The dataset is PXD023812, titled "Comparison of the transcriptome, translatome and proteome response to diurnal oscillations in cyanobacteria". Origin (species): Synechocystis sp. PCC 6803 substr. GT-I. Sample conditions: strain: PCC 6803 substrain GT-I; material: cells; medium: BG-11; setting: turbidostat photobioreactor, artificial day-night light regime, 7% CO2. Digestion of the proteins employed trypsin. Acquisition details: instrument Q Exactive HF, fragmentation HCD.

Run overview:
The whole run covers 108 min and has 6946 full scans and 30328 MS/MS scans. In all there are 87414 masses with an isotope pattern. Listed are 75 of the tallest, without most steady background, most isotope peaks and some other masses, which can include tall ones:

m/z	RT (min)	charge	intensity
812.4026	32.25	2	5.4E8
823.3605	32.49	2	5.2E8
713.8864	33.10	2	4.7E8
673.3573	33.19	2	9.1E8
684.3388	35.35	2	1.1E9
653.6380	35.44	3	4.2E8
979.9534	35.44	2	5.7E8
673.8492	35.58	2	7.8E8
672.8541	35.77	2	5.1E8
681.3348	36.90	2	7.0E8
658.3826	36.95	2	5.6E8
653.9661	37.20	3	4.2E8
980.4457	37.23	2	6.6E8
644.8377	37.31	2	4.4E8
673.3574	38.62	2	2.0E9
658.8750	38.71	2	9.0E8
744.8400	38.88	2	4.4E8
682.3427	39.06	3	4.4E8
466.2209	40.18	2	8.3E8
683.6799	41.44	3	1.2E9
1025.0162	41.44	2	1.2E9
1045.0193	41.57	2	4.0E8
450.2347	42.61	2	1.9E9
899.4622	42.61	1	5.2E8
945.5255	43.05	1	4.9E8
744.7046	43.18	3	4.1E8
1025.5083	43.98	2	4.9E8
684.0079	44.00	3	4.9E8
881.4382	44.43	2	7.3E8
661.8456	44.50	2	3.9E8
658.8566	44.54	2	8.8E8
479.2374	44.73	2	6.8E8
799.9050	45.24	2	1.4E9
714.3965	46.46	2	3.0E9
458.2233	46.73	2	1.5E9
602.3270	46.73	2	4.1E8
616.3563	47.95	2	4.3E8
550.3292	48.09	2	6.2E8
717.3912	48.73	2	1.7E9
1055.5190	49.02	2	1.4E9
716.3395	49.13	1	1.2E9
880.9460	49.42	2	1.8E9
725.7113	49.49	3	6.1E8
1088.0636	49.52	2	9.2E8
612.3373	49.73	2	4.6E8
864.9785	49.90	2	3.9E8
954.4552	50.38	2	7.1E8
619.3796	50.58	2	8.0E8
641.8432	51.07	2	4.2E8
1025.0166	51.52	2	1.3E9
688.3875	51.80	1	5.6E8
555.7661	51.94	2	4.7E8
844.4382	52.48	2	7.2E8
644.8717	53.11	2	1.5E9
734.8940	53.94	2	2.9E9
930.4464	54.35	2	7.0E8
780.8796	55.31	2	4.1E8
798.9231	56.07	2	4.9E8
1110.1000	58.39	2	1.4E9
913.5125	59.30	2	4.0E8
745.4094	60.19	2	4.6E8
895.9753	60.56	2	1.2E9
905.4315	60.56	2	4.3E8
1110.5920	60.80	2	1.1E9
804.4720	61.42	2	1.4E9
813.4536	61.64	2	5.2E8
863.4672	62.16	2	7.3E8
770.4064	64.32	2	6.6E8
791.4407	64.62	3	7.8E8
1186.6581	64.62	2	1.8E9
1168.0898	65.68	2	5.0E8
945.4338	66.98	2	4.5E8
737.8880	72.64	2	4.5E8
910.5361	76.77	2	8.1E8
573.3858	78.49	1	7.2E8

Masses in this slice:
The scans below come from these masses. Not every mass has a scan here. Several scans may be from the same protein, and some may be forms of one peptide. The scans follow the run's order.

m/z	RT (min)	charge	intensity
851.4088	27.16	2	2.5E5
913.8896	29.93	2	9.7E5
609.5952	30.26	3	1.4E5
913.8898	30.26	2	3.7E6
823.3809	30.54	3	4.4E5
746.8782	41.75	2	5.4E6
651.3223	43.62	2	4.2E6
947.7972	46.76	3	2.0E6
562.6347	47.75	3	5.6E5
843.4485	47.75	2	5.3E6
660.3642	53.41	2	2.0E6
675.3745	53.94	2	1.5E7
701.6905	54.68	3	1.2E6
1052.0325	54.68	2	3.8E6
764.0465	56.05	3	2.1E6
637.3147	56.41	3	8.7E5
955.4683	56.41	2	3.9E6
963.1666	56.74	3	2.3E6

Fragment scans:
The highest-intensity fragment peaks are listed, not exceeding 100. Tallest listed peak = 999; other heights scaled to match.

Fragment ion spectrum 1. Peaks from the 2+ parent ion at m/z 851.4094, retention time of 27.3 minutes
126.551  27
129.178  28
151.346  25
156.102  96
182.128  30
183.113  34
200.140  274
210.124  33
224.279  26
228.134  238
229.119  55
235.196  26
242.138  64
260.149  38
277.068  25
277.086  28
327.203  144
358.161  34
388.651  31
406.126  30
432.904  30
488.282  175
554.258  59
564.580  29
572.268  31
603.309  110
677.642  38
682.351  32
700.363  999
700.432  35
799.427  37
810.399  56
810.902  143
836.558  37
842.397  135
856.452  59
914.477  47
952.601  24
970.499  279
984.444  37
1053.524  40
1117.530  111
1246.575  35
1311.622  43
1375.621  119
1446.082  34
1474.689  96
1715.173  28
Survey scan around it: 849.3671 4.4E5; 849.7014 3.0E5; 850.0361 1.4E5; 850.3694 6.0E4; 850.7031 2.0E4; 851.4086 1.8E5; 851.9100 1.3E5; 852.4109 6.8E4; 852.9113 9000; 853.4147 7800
Fragment matches: 488.282 (y_5) | 603.309 (y_6) | 700.363 (y_7) | 799.427 (y_8) | 856.452 (y_9) | 970.499 (y_11) | 1117.530 (y_12) | 1246.575 (y_13) | 1375.621 (y_14) | 1474.689 (y_15) | 228.134 (b_2) | 327.203 (b_3) | 1311.622 (y_14-CH4SO) | 210.124 (b_2-H2O) | 984.444 (b_10-H2O) | 200.140 (a_2) | 842.397 (precursor-H2O²⁺) | 229.119 (int(VE)) | 277.086 (int(EM(ox))) | 358.161 (int(VEE)) | 406.126 (int(EEM(ox))) | 554.258 (int(PN(deam)GGQV))
Putative peptide: QVVEEM(ox)GGGVPN(deam)GGQVK (almost certain, 99%)

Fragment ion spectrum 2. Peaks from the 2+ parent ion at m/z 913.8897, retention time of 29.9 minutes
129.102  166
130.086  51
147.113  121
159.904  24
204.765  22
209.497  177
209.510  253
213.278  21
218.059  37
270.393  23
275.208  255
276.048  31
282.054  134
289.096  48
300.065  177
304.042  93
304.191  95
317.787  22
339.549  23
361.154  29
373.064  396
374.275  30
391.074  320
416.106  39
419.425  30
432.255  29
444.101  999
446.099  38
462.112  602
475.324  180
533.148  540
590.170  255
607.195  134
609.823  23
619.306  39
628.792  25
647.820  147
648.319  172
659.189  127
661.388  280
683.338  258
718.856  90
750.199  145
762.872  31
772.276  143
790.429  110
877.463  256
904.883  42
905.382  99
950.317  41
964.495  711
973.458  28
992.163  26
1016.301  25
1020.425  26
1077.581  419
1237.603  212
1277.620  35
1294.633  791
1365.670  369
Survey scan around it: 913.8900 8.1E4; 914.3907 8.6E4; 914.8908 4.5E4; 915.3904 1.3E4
Fragment matches: 147.113 (y_1) | 275.208 (y_2) | 374.275 (y_3) | 475.324 (y_4) | 661.388 (y_6) | 790.429 (y_7) | 877.463 (y_8) | 964.495 (y_9) | 1077.581 (y_10) | 1237.603 (y_11) | 619.306 (y_11²⁺) | 1294.633 (y_12) | 647.820 (y_12²⁺) | 1365.670 (y_13) | 683.338 (y_13²⁺) | 718.856 (y_14²⁺) | 304.042 (b_2) | 391.074 (b_3) | 462.112 (b_4) | 533.148 (b_5) | 590.170 (b_6) | 750.199 (b_7) | 950.317 (b_9) | 129.102 (y_1-H2O) | 130.086 (y_1-NH3) | 373.064 (b_3-H2O) | 444.101 (b_4-H2O) | 276.048 (a_2) | 904.883 (precursor-H2O²⁺) | 905.382 (precursor-NH3²⁺) | 218.059 (int(GC(cam))) | 289.096 (int(AGC(cam))) | 361.154 (int(C(cam)LS)) | 648.319 (y_12²⁺+i)
Putative peptide: C(pyrocam)C(cam)SAAGC(cam)LSSEGETVKK (highly likely, 90%)

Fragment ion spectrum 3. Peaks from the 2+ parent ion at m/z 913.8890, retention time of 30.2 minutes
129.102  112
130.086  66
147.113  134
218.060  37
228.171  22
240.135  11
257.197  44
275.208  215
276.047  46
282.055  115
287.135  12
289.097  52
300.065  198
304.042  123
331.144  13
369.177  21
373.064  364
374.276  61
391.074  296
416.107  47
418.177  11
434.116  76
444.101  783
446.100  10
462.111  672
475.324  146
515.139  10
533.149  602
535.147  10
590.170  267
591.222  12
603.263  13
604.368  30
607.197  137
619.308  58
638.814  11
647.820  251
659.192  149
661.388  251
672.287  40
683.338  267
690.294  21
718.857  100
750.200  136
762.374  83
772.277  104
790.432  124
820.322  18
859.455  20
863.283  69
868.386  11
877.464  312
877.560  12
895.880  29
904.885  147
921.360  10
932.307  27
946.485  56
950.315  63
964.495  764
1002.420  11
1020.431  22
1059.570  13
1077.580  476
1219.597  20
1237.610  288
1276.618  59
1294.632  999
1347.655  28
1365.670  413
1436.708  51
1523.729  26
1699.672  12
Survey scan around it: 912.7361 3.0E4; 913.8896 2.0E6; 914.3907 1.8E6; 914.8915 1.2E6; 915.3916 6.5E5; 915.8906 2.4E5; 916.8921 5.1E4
Same precursor as scan 2 and at about the same time. Shared peaks include that scan's y_10, y_11, y_11²⁺, y_12, y_12²⁺, y_13, y_13²⁺ and y_14²⁺.
Fragment matches: 147.113 (y_1) | 275.208 (y_2) | 374.276 (y_3) | 475.324 (y_4) | 604.368 (y_5) | 661.388 (y_6) | 790.432 (y_7) | 877.464 (y_8) | 964.495 (y_9) | 1077.580 (y_10) | 1237.610 (y_11) | 619.308 (y_11²⁺) | 1294.632 (y_12) | 647.820 (y_12²⁺) | 1365.670 (y_13) | 683.338 (y_13²⁺) | 1436.708 (y_14) | 718.857 (y_14²⁺) | 1523.729 (y_15) | 762.374 (y_15²⁺) | 304.042 (b_2) | 391.074 (b_3) | 462.111 (b_4) | 533.149 (b_5) | 590.170 (b_6) | 750.200 (b_7) | 863.283 (b_8) | 950.315 (b_9) | 129.102 (y_1-H2O) | 130.086 (y_1-NH3) | 257.197 (y_2-H2O) | 859.455 (y_8-H2O) | 946.485 (y_9-H2O) | 1059.570 (y_10-H2O) | 1219.597 (y_11-H2O) | 1276.618 (y_12-H2O) | 638.814 (y_12-H2O²⁺) | 1347.655 (y_13-H2O) | 373.064 (b_3-H2O) | 444.101 (b_4-H2O) | 515.139 (b_5-H2O) | 932.307 (b_9-H2O) | 276.047 (a_2) | 434.116 (a_4) | 904.885 (precursor-H2O²⁺) | 218.060 (int(GC(cam))) | 228.171 (int(VK)) | 287.135 (int(SAAG)) | 289.097 (int(AGC(cam))) | 331.144 (int(GC(cam)L)) | 418.177 (int(GC(cam)LS))
Putative peptide: C(pyrocam)C(cam)SAAGC(cam)LSSEGETVKK (highly likely, 90%)

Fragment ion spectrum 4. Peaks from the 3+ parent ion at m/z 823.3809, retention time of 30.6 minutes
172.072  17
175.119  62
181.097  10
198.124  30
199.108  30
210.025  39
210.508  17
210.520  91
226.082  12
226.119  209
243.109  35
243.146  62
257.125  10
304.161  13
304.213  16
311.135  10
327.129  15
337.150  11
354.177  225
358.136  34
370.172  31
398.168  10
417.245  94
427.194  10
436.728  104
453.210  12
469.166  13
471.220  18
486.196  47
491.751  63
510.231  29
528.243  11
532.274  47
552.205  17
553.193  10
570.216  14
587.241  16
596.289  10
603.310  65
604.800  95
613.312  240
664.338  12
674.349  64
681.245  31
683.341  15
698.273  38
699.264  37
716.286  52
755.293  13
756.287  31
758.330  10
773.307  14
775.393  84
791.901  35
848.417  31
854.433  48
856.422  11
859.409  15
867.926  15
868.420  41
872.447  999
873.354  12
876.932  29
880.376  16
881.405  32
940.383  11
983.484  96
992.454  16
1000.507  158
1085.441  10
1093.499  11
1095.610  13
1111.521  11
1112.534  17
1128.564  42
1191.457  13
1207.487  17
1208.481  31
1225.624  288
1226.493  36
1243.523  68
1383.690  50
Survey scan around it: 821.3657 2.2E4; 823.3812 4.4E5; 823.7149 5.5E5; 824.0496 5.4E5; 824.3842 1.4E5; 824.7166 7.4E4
Fragment matches: 175.119 (y_1) | 304.161 (y_2) | 417.245 (y_3) | 532.274 (y_4) | 603.310 (y_5) | 674.349 (y_6) | 775.393 (y_7) | 872.447 (y_8) | 436.728 (y_8²⁺) | 1000.507 (y_9) | 1128.564 (y_10) | 1225.624 (y_11) | 613.312 (y_11²⁺) | 1383.690 (y_13) | 848.417 (y_16²⁺) | 876.932 (y_17²⁺) | 172.072 (b_2) | 243.109 (b_3) | 358.136 (b_4) | 486.196 (b_5) | 587.241 (b_6) | 716.286 (b_7) | 773.307 (b_8) | 1085.441 (b_11) | 1243.523 (b_13) | 854.433 (y_8-H2O) | 983.484 (y_9-NH3) | 491.751 (y_9-H2O²⁺) | 604.800 (y_11-NH3²⁺) | 683.341 (y_13-H2O²⁺) | 867.926 (y_17-H2O²⁺) | 868.420 (y_17-NH3²⁺) | 226.082 (b_3-NH3) | 469.166 (b_5-NH3) | 570.216 (b_6-NH3) | 698.273 (b_7-H2O) | 699.264 (b_7-NH3) | 755.293 (b_8-H2O) | 756.287 (b_8-NH3) | 1226.493 (b_13-NH3) | 181.097 (int(TP-H2O)) | 198.124 (int(PQ-CO)) | 199.108 (int(TP)) | 226.119 (int(PQ)) | 257.125 (int(QQ)) | 354.177 (int(PQQ)) | 370.172 (int(GPSQ)) | 471.220 (int(PSQGT))
Putative peptide: GNAN(deam)QTEGPSQGTPQQPTAADLER (highly likely, 95%)

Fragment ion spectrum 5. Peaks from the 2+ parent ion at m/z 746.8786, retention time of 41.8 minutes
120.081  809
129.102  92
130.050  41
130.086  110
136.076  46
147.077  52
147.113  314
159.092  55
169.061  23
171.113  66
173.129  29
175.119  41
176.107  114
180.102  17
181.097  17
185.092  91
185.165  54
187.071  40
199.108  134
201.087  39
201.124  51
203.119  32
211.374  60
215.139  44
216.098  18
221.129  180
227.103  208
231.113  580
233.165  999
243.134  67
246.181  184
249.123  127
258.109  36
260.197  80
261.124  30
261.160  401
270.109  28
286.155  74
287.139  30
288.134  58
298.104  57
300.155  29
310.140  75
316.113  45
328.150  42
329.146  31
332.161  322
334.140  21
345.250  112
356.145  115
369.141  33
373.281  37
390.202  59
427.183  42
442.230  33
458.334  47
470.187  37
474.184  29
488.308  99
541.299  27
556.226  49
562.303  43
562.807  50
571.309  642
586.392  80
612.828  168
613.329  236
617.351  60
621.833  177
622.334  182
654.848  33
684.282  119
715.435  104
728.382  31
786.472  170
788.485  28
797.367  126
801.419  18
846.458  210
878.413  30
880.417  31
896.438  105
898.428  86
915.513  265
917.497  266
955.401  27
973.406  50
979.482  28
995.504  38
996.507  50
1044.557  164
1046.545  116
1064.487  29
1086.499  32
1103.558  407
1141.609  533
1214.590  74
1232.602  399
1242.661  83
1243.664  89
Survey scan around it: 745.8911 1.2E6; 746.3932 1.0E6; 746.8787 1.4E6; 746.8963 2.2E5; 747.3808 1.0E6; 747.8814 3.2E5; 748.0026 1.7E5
Fragment matches: 147.113 (y_1) | 260.197 (y_2) | 373.281 (y_3) | 488.308 (y_4) | 617.351 (y_5) | 846.458 (y_7) | 917.497 (y_8) | 1046.545 (y_9) | 1103.558 (y_10) | 1232.602 (y_11) | 261.160 (b_2) | 390.202 (b_3) | 129.102 (y_1-H2O) | 130.086 (y_1-NH3) | 728.382 (y_6-NH3) | 1214.590 (y_11-H2O) | 233.165 (a_2) | 258.109 (int(GEA)) | 298.104 (int(EGE-H2O)) | 300.155 (int(LEG)) | 316.113 (int(EGE)) | 474.184 (int(TQED)) | 120.081 (imm. F)
Putative peptide: FLEGEATQEDLIK (almost certain, 99%)
Further peaks fit a co-eluting peptide: FTTPEEAEQIVVK, 2+, precursor 745.89. Ions: 246.181 (y_2) | 249.123 (b_2) | 345.250 (y_3) | 458.334 (y_4) | 586.392 (y_5) | 715.435 (y_6) | 786.472 (y_7) | 915.513 (y_8) | 1044.557 (y_9) | 1141.609 (y_10) | 1242.661 (y_11)

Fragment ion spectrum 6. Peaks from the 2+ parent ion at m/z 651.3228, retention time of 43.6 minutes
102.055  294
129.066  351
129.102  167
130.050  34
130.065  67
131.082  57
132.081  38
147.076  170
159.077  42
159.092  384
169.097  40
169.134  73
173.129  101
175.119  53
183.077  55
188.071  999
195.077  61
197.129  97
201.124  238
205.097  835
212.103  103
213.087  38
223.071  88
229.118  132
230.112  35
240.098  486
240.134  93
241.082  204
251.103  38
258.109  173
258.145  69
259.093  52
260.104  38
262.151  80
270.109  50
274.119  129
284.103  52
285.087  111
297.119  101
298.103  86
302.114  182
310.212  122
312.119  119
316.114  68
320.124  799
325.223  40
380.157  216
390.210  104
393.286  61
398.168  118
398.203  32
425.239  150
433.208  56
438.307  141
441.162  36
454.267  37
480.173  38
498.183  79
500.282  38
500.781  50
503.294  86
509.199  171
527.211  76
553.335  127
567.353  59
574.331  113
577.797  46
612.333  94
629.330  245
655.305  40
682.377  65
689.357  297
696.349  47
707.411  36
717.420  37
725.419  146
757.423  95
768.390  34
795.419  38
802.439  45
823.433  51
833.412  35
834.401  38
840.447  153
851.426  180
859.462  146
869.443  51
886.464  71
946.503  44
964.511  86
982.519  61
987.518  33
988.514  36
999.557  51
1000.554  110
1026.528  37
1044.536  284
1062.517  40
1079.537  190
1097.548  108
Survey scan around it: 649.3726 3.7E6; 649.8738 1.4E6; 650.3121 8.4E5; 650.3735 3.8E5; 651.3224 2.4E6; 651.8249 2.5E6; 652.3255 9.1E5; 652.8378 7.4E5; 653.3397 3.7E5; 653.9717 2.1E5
Fragment matches: 205.097 (y_1) | 320.124 (y_2) | 433.208 (y_3) | 629.330 (y_5) | 757.423 (y_6) | 886.464 (y_7) | 987.518 (y_8) | 1044.536 (y_9) | 258.109 (b_2) | 869.443 (b_8) | 982.519 (b_9) | 1097.548 (b_10) | 302.114 (y_2-H2O) | 1026.528 (y_9-H2O) | 577.797 (y_10-H2O²⁺) | 240.098 (b_2-H2O) | 241.082 (b_2-NH3) | 297.119 (b_3-H2O) | 298.103 (b_3-NH3) | 398.168 (b_4-H2O) | 527.211 (b_5-H2O) | 655.305 (b_6-H2O) | 851.426 (b_8-H2O) | 964.511 (b_9-H2O) | 1079.537 (b_10-H2O) | 102.055 (a_1) | 230.112 (a_2) | 131.082 (int(GT-CO)) | 159.077 (int(GT)) | 169.134 (int(PV-CO)) | 197.129 (int(PV)) | 201.124 (int(LD-CO)) | 229.118 (int(LD)) | 240.134 (int(EK-H2O)) | 258.145 (int(EK)) | 310.212 (int(PVL)) | 325.223 (int(KPV)) | 425.239 (int(PVLD)) | 438.307 (int(KPVL)) | 454.267 (int(EKPV)) | 159.092 (imm. W) | 988.514 (y_8+i)
Putative peptide: EQGTEKPVLDW (almost certain, 99%)

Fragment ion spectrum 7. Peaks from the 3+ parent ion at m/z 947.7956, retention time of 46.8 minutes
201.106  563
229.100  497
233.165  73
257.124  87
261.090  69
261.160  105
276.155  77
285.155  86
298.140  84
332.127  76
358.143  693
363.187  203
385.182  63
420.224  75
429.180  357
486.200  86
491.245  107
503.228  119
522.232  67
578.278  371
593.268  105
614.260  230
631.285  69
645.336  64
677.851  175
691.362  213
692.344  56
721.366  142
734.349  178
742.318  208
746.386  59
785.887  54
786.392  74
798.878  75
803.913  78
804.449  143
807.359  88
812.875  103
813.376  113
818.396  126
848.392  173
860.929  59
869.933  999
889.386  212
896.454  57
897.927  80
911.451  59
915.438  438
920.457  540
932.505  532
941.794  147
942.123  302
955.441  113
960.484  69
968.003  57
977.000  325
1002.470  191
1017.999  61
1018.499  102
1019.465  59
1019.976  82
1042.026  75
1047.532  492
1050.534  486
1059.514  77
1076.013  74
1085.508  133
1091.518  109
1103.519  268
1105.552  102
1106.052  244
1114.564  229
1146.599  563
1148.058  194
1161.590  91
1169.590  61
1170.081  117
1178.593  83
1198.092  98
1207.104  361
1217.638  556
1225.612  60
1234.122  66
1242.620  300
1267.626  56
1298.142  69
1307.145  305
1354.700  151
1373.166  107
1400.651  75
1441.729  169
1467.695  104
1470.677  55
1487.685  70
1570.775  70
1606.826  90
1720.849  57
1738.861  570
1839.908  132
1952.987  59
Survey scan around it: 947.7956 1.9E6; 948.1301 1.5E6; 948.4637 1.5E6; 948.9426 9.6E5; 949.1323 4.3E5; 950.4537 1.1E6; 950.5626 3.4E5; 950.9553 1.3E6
Fragment matches: 276.155 (y_2) | 363.187 (y_3) | 491.245 (y_4) | 578.278 (y_5) | 691.362 (y_6) | 804.449 (y_7) | 932.505 (y_9) | 1047.532 (y_10) | 1146.599 (y_11) | 1217.638 (y_12) | 1354.700 (y_13) | 677.851 (y_13²⁺) | 1441.729 (y_14) | 721.366 (y_14²⁺) | 1570.775 (y_15) | 785.887 (y_15²⁺) | 1738.861 (y_17) | 869.933 (y_17²⁺) | 1839.908 (y_18) | 920.457 (y_18²⁺) | 1952.987 (y_19) | 977.000 (y_19²⁺) | 1050.534 (y_20²⁺) | 1114.564 (y_21²⁺) | 1178.593 (y_22²⁺) | 1207.104 (y_23²⁺) | 1242.620 (y_24²⁺) | 1307.145 (y_25²⁺) | 915.438 (y_26³⁺) | 229.100 (b_2) | 358.143 (b_3) | 429.180 (b_4) | 486.200 (b_5) | 614.260 (b_6) | 742.318 (b_7) | 889.386 (b_8) | 1002.470 (b_9) | 1103.519 (b_10) | 1400.651 (b_13) | 1487.685 (b_14) | 812.875 (b_15²⁺) | 848.392 (b_16²⁺) | 897.927 (b_17²⁺) | 955.441 (b_18²⁺) | 1019.465 (b_20²⁺) | 1076.013 (b_21²⁺) | 1720.849 (y_17-H2O) | 860.929 (y_17-H2O²⁺) | 911.451 (y_18-H2O²⁺) | 968.003 (y_19-H2O²⁺) | 1042.026 (y_20-NH3²⁺) | 1105.552 (y_21-H2O²⁺) | 1106.052 (y_21-NH3²⁺) | 1169.590 (y_22-H2O²⁺) | 1170.081 (y_22-NH3²⁺) | 1198.092 (y_23-H2O²⁺) | 1298.142 (y_25-H2O²⁺) | 1085.508 (b_10-H2O) | 201.106 (a_2) | 941.794 (precursor-H2O³⁺) | 942.123 (precursor-NH3³⁺) | 233.165 (int(FL-CO)) | 257.124 (int(QQ)) | 261.090 (int(ME)) | 261.160 (int(FL)) | 298.140 (int(PAE)) | 332.127 (int(MEA)) | 385.182 (int(AGQQ)) | 522.232 (int(PAESH)) | 593.268 (int(PAESHA)) | 786.392 (y_15²⁺+i) | 813.376 (b_15²⁺+i)
Putative peptide: PMEAGQQFLTPAESHAVDGALLSQSEK (almost certain, 99%)

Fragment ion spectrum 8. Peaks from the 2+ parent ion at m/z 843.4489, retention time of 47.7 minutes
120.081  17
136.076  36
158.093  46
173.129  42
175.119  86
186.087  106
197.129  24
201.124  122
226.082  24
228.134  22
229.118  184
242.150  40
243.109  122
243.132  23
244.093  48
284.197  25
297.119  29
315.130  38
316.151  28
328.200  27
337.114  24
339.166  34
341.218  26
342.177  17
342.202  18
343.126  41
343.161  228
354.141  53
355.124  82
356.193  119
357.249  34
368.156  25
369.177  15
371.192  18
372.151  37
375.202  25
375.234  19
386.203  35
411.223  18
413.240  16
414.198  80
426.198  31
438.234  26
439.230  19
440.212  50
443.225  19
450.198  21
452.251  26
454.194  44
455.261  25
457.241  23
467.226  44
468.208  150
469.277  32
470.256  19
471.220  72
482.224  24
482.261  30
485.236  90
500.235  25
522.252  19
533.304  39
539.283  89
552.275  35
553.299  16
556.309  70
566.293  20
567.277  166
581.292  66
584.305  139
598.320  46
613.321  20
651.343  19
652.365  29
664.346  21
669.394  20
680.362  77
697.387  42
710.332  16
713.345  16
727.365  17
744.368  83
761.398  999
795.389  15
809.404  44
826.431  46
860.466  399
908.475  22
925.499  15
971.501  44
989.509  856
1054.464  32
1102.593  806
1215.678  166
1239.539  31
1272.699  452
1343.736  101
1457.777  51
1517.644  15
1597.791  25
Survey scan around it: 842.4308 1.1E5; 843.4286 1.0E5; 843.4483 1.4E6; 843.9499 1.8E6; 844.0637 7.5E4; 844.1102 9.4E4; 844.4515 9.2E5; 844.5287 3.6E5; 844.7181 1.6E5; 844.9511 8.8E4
Fragment matches: 175.119 (y_1) | 375.234 (y_3) | 533.304 (y_5) | 664.346 (y_6) | 761.398 (y_7) | 860.466 (y_8) | 989.509 (y_9) | 1102.593 (y_10) | 1215.678 (y_11) | 1272.699 (y_12) | 1343.736 (y_13) | 1457.777 (y_14) | 229.118 (b_2) | 343.161 (b_3) | 414.198 (b_4) | 471.220 (b_5) | 584.305 (b_6) | 697.387 (b_7) | 826.431 (b_8) | 925.499 (b_9) | 158.093 (y_1-NH3) | 744.368 (y_7-NH3) | 971.501 (y_9-H2O) | 454.194 (b_5-NH3) | 566.293 (b_6-H2O) | 567.277 (b_6-NH3) | 680.362 (b_7-NH3) | 809.404 (b_8-NH3) | 908.475 (b_9-NH3) | 201.124 (a_2) | 386.203 (a_4) | 443.225 (a_5) | 556.309 (a_6) | 669.394 (a_7) | 186.087 (int(NA)) | 197.129 (int(VP)) | 226.082 (int(EN-H2O)) | 242.150 (int(AGL)) | 243.109 (int(NAG)) | 243.132 (int(IE)) | 244.093 (int(EN)) | 284.197 (int(GLI)) | 297.119 (int(ENA-H2O)) | 315.130 (int(ENA)) | 342.202 (int(IEV)) | 356.193 (int(NAGL)) | 372.151 (int(ENAG)) | 413.240 (int(GLIE))
Putative peptide: VENAGLIEVPMGTTVR (almost certain, 99%)

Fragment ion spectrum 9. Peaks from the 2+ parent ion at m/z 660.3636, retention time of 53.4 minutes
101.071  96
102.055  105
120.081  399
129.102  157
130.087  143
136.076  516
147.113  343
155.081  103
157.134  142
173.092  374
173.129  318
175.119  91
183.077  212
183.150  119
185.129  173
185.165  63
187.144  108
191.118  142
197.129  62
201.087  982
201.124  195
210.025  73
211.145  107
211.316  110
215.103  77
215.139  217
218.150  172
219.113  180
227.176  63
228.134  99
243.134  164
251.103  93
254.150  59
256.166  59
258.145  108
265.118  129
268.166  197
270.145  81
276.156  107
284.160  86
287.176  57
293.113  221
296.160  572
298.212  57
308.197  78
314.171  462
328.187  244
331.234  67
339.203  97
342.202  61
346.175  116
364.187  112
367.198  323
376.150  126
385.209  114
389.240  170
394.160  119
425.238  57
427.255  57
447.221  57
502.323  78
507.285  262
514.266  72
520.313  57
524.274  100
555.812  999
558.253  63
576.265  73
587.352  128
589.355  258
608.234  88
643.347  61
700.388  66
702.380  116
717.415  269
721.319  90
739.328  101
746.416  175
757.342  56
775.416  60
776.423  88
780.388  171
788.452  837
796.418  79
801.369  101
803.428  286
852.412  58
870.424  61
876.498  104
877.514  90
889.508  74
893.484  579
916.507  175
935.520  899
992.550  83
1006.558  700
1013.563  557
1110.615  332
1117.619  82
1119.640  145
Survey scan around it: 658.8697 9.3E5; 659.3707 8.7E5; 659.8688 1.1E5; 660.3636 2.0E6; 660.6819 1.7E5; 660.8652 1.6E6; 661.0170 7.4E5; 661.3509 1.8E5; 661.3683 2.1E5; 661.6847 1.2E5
Fragment matches: 147.113 (y_1) | 276.156 (y_2) | 389.240 (y_3) | 502.323 (y_4) | 589.355 (y_5) | 717.415 (y_6) | 788.452 (y_7) | 935.520 (y_8) | 1006.558 (y_9) | 1119.640 (y_10) | 201.087 (b_2) | 314.171 (b_3) | 385.209 (b_4) | 129.102 (y_1-H2O) | 130.087 (y_1-NH3) | 258.145 (y_2-H2O) | 700.388 (y_6-NH3) | 183.077 (b_2-H2O) | 296.160 (b_3-H2O) | 367.198 (b_4-H2O) | 514.266 (b_5-H2O) | 102.055 (a_1) | 173.092 (a_2) | 157.134 (int(AL-CO)) | 173.129 (int(SL-CO)) | 185.129 (int(AL)) | 191.118 (int(AF-CO)) | 201.124 (int(SL)) | 215.139 (int(LE-CO)) | 219.113 (int(AF)) | 227.176 (int(LL)) | 243.134 (int(LE)) | 256.166 (int(ALA)) | 101.071 (imm. Q) | 120.081 (imm. F)
Putative peptide: EALAFAQSLLEK (almost certain, 99%)
Further peaks fit a co-eluting peptide: YETLSYLPPLTDQQIAK, 3+, precursor 660.68. Ions: 218.150 (y_2) | 293.113 (b_2) | 331.234 (y_3) | 394.160 (b_3) | 587.352 (y_5) | 702.380 (y_6) | 757.342 (b_6) | 803.428 (y_7) | 870.424 (b_7) | 916.507 (y_8) | 1013.563 (y_9) | 1110.615 (y_10)

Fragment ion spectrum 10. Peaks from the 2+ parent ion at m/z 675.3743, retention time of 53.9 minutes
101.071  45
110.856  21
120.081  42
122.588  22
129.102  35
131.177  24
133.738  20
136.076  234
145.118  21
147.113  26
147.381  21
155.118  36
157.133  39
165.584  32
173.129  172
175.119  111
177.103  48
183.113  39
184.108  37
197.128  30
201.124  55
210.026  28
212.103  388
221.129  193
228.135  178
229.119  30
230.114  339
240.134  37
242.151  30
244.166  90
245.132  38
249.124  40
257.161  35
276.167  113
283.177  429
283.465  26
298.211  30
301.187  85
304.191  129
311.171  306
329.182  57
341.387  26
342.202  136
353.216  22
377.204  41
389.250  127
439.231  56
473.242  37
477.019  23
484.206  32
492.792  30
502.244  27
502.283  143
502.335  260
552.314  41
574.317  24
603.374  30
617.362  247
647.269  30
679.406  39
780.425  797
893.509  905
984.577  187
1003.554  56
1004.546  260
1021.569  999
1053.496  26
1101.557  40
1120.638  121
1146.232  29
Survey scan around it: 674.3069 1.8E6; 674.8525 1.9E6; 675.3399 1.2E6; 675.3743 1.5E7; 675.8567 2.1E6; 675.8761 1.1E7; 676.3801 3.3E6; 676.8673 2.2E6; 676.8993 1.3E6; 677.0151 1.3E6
Fragment matches: 175.119 (y_1) | 276.167 (y_2) | 389.250 (y_3) | 502.335 (y_4) | 617.362 (y_5) | 780.425 (y_6) | 893.509 (y_7) | 1021.569 (y_8) | 1120.638 (y_9) | 230.114 (b_3) | 329.182 (b_4) | 1003.554 (y_8-H2O) | 1004.546 (y_8-NH3) | 502.283 (y_8-H2O²⁺) | 212.103 (b_3-H2O) | 311.171 (b_4-H2O) | 439.231 (b_5-H2O) | 552.314 (b_6-H2O) | 101.071 (a_2) | 301.187 (a_4) | 173.129 (int(TV-CO)) | 183.113 (int(TV-H2O)) | 201.124 (int(TV)) | 228.135 (int(VQ)) | 229.119 (int(DL)) | 242.151 (int(QL)) | 342.202 (int(DLL)) | 136.076 (imm. Y)
Putative peptide: AGTVQLYDLLTR (almost certain, 99%)

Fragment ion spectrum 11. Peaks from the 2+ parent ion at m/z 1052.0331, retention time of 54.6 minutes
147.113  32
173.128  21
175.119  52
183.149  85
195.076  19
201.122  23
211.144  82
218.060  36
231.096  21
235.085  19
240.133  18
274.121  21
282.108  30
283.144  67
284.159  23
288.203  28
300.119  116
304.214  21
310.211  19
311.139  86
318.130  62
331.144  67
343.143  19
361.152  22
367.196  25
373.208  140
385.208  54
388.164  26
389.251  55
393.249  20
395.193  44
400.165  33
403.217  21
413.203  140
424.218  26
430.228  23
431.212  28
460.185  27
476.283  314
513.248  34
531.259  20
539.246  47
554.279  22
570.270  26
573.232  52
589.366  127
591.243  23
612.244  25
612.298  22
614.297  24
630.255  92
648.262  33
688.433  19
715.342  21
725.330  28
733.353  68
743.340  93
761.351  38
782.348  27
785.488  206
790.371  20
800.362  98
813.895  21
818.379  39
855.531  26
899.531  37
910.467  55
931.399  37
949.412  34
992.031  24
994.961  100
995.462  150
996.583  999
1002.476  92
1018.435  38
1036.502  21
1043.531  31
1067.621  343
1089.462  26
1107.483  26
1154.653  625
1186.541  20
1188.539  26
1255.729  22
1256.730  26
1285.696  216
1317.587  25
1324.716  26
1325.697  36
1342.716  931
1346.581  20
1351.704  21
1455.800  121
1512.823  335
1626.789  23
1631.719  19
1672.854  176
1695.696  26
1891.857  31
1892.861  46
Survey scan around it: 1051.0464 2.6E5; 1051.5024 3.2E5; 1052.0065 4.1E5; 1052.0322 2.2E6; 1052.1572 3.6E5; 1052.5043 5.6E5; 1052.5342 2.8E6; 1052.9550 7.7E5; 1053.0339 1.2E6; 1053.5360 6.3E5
Fragment matches: 175.119 (y_1) | 288.203 (y_2) | 389.251 (y_3) | 476.283 (y_4) | 589.366 (y_5) | 688.433 (y_6) | 785.488 (y_7) | 899.531 (y_8) | 996.583 (y_9) | 1067.621 (y_10) | 1154.653 (y_11) | 1285.696 (y_12) | 1342.716 (y_13) | 1455.800 (y_14) | 1512.823 (y_15) | 1672.854 (y_16) | 231.096 (b_2) | 318.130 (b_3) | 431.212 (b_4) | 591.243 (b_5) | 648.262 (b_6) | 761.351 (b_7) | 818.379 (b_8) | 949.412 (b_9) | 1107.483 (b_11) | 1324.716 (y_13-H2O) | 1325.697 (y_13-NH3) | 300.119 (b_3-H2O) | 413.203 (b_4-H2O) | 573.232 (b_5-H2O) | 630.255 (b_6-H2O) | 743.340 (b_7-H2O) | 800.362 (b_8-H2O) | 931.399 (b_9-H2O) | 1018.435 (b_10-H2O) | 1089.462 (b_11-H2O) | 403.217 (a_4) | 733.353 (a_7) | 790.371 (a_8) | 173.128 (int(SL-CO)) | 201.122 (int(SL)) | 218.060 (int(C(cam)G)) | 274.121 (int(LC(cam))) | 310.211 (int(PVI)) | 331.144 (int(LC(cam)G)) | 343.143 (int(SLC(cam)-H2O)) | 361.152 (int(SLC(cam))) | 388.164 (int(C(cam)GLG))
Putative peptide: ETSLC(cam)GLGMSAPNPVISTLR (almost certain, 99%)

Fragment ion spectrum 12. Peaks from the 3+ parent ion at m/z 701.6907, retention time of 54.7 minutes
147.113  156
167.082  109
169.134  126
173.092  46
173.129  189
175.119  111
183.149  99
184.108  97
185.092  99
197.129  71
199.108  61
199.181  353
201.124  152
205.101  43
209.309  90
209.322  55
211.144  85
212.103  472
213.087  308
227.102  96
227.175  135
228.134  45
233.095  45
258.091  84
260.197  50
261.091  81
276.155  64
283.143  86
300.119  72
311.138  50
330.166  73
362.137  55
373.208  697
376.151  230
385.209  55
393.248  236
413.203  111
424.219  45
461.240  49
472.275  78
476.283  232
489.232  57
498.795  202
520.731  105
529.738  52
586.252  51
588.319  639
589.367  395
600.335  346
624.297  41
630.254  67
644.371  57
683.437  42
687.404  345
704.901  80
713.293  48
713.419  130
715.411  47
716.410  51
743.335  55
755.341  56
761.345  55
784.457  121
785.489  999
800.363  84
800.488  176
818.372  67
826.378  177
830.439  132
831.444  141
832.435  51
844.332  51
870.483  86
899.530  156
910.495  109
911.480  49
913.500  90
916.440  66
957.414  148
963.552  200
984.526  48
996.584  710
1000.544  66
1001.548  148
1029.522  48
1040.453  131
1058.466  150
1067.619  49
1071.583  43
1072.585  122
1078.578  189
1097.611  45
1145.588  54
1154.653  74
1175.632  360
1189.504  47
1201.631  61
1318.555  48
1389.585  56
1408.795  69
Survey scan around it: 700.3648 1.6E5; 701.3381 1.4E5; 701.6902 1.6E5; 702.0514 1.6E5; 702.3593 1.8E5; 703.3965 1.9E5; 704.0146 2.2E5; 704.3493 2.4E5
The same neutral mass as scan 11, at another charge and at about the same time. Recurring here: that scan's y_1, y_4, y_5, y_7, y_8, y_9, y_10 and y_11.
Fragment matches: 175.119 (y_1) | 476.283 (y_4) | 589.367 (y_5) | 785.489 (y_7) | 393.248 (y_7²⁺) | 899.530 (y_8) | 996.584 (y_9) | 498.795 (y_9²⁺) | 1067.619 (y_10) | 1154.653 (y_11) | 761.345 (b_7) | 818.372 (b_8) | 213.087 (b_2-H2O) | 300.119 (b_3-H2O) | 413.203 (b_4-H2O) | 630.254 (b_6-H2O) | 743.335 (b_7-H2O) | 800.363 (b_8-H2O) | 228.134 (int(GLG))
Putative peptide: ETSLC(cam)GLGMSAPNPVISTLR (almost certain, 99%)
Further peaks fit a co-eluting peptide: LLPDYLGEQLIK, 2+, precursor 701.40. Ions: 147.113 (y_1) | 227.175 (b_2) | 260.197 (y_2) | 687.404 (y_6) | 800.488 (y_7) | 963.552 (y_8) | 1029.522 (b_9) | 1078.578 (y_9) | 1175.632 (y_10)

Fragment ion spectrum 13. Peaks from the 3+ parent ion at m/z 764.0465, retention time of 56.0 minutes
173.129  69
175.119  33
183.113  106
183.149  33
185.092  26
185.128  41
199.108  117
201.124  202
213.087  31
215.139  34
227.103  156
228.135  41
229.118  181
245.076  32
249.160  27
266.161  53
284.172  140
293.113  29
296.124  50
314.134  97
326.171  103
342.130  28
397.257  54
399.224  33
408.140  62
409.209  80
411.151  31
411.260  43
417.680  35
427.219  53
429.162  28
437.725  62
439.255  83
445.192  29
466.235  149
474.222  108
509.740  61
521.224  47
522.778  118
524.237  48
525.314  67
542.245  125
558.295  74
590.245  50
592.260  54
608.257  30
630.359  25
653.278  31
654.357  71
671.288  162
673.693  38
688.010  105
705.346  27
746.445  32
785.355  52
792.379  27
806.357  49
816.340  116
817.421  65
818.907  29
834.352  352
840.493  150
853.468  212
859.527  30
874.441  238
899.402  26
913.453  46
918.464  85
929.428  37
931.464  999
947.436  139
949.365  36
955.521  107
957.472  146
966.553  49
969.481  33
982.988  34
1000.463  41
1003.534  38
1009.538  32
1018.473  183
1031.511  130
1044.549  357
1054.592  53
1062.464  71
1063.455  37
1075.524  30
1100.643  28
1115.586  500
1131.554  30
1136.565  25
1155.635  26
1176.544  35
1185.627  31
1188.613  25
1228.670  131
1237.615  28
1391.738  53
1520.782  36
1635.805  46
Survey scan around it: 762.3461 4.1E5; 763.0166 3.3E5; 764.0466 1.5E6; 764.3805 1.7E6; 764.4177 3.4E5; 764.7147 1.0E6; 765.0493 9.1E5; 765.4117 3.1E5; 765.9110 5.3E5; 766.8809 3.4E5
Fragment matches: 284.172 (y_2) | 397.257 (y_3) | 525.314 (y_4) | 654.357 (y_5) | 817.421 (y_6) | 874.441 (y_7) | 437.725 (y_7²⁺) | 931.464 (y_8) | 466.235 (y_8²⁺) | 1044.549 (y_9) | 522.778 (y_9²⁺) | 1115.586 (y_10) | 558.295 (y_10²⁺) | 1228.670 (y_11) | 1391.738 (y_12) | 1520.782 (y_13) | 1635.805 (y_14) | 918.464 (y_16²⁺) | 982.988 (y_17²⁺) | 1031.511 (y_18²⁺) | 688.010 (y_18³⁺) | 229.118 (b_2) | 326.171 (b_3) | 542.245 (b_5) | 899.402 (b_8) | 1062.464 (b_9) | 266.161 (y_2-H2O) | 913.453 (y_8-H2O) | 524.237 (b_5-H2O) | 201.124 (a_2) | 185.092 (int(DP-CO)) | 185.128 (int(IA)) | 199.108 (int(PE-CO)) | 213.087 (int(DP)) | 227.103 (int(PE)) | 228.135 (int(LGG)) | 245.076 (int(DE)) | 293.113 (int(EY)) | 296.124 (int(PES-H2O)) | 314.134 (int(PES)) | 342.130 (int(DPE)) | 408.140 (int(DEY)) | 427.219 (int(PESI)) | 429.162 (int(DPES)) | 445.192 (int(ESID)) | 521.224 (int(IDEY)) | 671.288 (int(PESIDE))
Putative peptide: IDPESIDEYIALGGYEQLHK (almost certain, 99%)
Further peaks fit a co-eluting peptide: SLGNTVDPLDLINR, 2+, precursor 763.91. Ions: 175.119 (y_1) | 630.359 (y_5) | 840.493 (y_7) | 955.521 (y_8) | 1054.592 (y_9) | 1155.635 (y_10)

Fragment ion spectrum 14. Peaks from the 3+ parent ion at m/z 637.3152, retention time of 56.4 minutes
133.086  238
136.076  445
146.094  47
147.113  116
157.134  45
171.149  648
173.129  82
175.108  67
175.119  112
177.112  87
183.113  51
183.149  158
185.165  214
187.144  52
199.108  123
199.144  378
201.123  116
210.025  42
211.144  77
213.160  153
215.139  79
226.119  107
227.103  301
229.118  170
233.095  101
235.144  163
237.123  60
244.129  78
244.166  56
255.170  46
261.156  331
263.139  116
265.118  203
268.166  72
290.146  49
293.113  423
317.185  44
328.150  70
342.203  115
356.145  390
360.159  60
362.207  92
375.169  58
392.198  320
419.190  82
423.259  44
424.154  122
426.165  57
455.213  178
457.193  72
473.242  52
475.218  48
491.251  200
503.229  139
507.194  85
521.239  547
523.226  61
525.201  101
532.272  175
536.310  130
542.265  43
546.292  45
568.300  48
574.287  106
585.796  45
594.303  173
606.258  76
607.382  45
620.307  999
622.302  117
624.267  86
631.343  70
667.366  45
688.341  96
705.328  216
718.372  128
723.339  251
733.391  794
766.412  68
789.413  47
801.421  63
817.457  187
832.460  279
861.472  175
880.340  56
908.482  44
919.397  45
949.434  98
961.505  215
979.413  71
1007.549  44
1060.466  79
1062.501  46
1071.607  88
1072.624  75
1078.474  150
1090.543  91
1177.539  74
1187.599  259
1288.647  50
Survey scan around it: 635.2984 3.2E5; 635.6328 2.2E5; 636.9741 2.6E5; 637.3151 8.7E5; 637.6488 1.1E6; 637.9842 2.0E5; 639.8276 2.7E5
Fragment matches: 147.113 (y_1) | 261.156 (y_2) | 392.198 (y_3) | 521.239 (y_4) | 620.307 (y_5) | 733.391 (y_6) | 832.460 (y_7) | 961.505 (y_8) | 1090.543 (y_9) | 1187.599 (y_10) | 594.303 (y_10²⁺) | 1288.647 (y_11) | 199.144 (b_2) | 362.207 (b_3) | 491.251 (b_4) | 723.339 (b_6) | 949.434 (b_8) | 1078.474 (b_9) | 1177.539 (b_10) | 244.129 (y_2-NH3) | 375.169 (y_3-NH3) | 503.229 (y_4-H2O) | 585.796 (y_10-NH3²⁺) | 473.242 (b_4-H2O) | 705.328 (b_6-H2O) | 1060.466 (b_9-H2O) | 171.149 (a_2) | 185.165 (int(VI-CO)) | 199.108 (int(TP)) | 201.123 (int(EV-CO)) | 213.160 (int(VI)) | 227.103 (int(PE)) | 229.118 (int(EV)) | 233.095 (int(MT)) | 235.144 (int(VY-CO)) | 263.139 (int(VY)) | 265.118 (int(YE-CO)) | 293.113 (int(YE)) | 328.150 (int(TPE)) | 342.203 (int(EVI)) | 356.145 (int(PEE)) | 360.159 (int(VEM)) | 424.154 (int(YEM)) | 455.213 (int(PEEV)) | 457.193 (int(TPEE)) | 523.226 (int(VYEM)) | 525.201 (int(YEMT)) | 568.300 (int(PEEVI)) | 667.366 (int(PEEVIV)) | 136.076 (imm. Y)
Putative peptide: VVYEMTPEEVIVEMNK (almost certain, 99%)

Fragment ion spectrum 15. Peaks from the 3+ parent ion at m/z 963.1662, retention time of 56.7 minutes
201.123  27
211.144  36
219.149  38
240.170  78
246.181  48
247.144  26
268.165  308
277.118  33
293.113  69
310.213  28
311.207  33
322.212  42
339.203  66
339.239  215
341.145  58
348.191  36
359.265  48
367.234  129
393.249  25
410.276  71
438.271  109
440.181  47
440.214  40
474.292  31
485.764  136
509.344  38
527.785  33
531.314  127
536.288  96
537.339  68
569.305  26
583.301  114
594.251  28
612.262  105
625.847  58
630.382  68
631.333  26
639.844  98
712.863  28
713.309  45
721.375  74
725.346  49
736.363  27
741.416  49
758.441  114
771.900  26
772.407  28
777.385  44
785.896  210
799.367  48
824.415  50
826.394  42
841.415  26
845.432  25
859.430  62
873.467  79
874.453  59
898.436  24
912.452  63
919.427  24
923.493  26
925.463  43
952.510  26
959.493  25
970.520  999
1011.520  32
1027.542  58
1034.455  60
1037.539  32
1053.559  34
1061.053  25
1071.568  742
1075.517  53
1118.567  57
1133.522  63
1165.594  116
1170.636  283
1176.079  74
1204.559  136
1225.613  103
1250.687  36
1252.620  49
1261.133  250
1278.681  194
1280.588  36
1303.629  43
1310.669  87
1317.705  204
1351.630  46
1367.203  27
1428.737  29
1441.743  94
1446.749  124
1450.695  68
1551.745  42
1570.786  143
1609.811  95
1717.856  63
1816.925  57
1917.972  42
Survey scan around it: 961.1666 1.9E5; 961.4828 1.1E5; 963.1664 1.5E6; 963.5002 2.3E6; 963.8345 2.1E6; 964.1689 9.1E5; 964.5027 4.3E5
Fragment matches: 246.181 (y_2) | 359.265 (y_3) | 474.292 (y_4) | 531.314 (y_5) | 630.382 (y_6) | 758.441 (y_7) | 873.467 (y_8) | 970.520 (y_9) | 485.764 (y_9²⁺) | 1071.568 (y_10) | 536.288 (y_10²⁺) | 1170.636 (y_11) | 1317.705 (y_12) | 1446.749 (y_13) | 1609.811 (y_14) | 1061.053 (y_18²⁺) | 1118.567 (y_19²⁺) | 1176.079 (y_20²⁺) | 1225.613 (y_21²⁺) | 1261.133 (y_22²⁺) | 1310.669 (y_23²⁺) | 1367.203 (y_24²⁺) | 268.165 (b_3) | 367.234 (b_4) | 438.271 (b_5) | 537.339 (b_6) | 923.493 (b_9) | 1037.539 (b_10) | 1165.594 (b_11) | 583.301 (b_11²⁺) | 1278.681 (b_12) | 639.844 (b_12²⁺) | 1441.743 (b_13) | 721.375 (b_13²⁺) | 1570.786 (b_14) | 785.896 (b_14²⁺) | 1717.856 (b_15) | 859.430 (b_15²⁺) | 1816.925 (b_16) | 1917.972 (b_17) | 959.493 (b_17²⁺) | 741.416 (y_7-NH3) | 952.510 (y_9-H2O) | 1053.559 (y_10-H2O) | 1428.737 (y_13-H2O) | 1252.620 (y_22-NH3²⁺) | 631.333 (b_12-NH3²⁺) | 712.863 (b_13-NH3²⁺) | 777.385 (b_14-NH3²⁺) | 240.170 (a_3) | 339.239 (a_4) | 410.276 (a_5) | 509.344 (a_6) | 1250.687 (a_12) | 201.123 (int(VT)) | 211.144 (int(PL)) | 219.149 (int(FV-CO)) | 247.144 (int(FV)) | 277.118 (int(EF)) | 293.113 (int(YE)) | 310.213 (int(PLV)) | 341.145 (int(PDQ)) | 348.191 (int(FVT)) | 440.181 (int(YEF)) | 440.214 (int(PDQV)) | 612.262 (int(PDQVGD))
Putative peptide: GPLVAVDDRNQLYEFVTPDQVGDIVK (almost certain, 99%)

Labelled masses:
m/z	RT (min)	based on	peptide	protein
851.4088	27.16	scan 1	QVVEEM(ox)GGGVPN(deam)GGQVK	hoxF
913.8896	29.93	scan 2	C(pyrocam)C(cam)SAAGC(cam)LSSEGETVKK	hoxF
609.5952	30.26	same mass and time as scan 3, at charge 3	C(pyrocam)C(cam)SAAGC(cam)LSSEGETVKK	hoxF
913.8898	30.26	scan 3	C(pyrocam)C(cam)SAAGC(cam)LSSEGETVKK	hoxF
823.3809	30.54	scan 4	GNAN(deam)QTEGPSQGTPQQPTAADLER	Sll0931 protein (P72868)
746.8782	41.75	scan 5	FLEGEATQEDLIK	hoxF
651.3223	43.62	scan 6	EQGTEKPVLDW	Ssr2781 protein (P74669)
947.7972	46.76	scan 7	PMEAGQQFLTPAESHAVDGALLSQSEK	Ssr2781 protein (P74669)
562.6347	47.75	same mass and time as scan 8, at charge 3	VENAGLIEVPMGTTVR	hoxF
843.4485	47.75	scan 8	VENAGLIEVPMGTTVR	hoxF
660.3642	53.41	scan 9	EALAFAQSLLEK	recN
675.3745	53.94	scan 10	AGTVQLYDLLTR	hoxF
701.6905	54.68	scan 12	ETSLC(cam)GLGMSAPNPVISTLR	hoxF
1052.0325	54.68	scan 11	ETSLC(cam)GLGMSAPNPVISTLR	hoxF
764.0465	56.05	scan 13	IDPESIDEYIALGGYEQLHK	hoxF
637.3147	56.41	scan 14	VVYEMTPEEVIVEMNK	hoxF
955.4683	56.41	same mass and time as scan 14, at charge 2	VVYEMTPEEVIVEMNK	hoxF
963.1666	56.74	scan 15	GPLVAVDDRNQLYEFVTPDQVGDIVK	hoxF

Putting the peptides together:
- Scans 1, 2, 3, 5, 8, 10, 11, 12, 13, 14 and 15: 9 peptides of Hydrogenase subunit (hoxF, P74024). These scans cover residues 24-40, 69-94, 131-166, 365-397, 468-492 and 502-521 of its 533 residues.
- Scans 6 and 7: 2 peptides of Ssr2781 protein (ssr2781, P74669). These scans cover residues 2-28 and 73-83 of its 83 residues.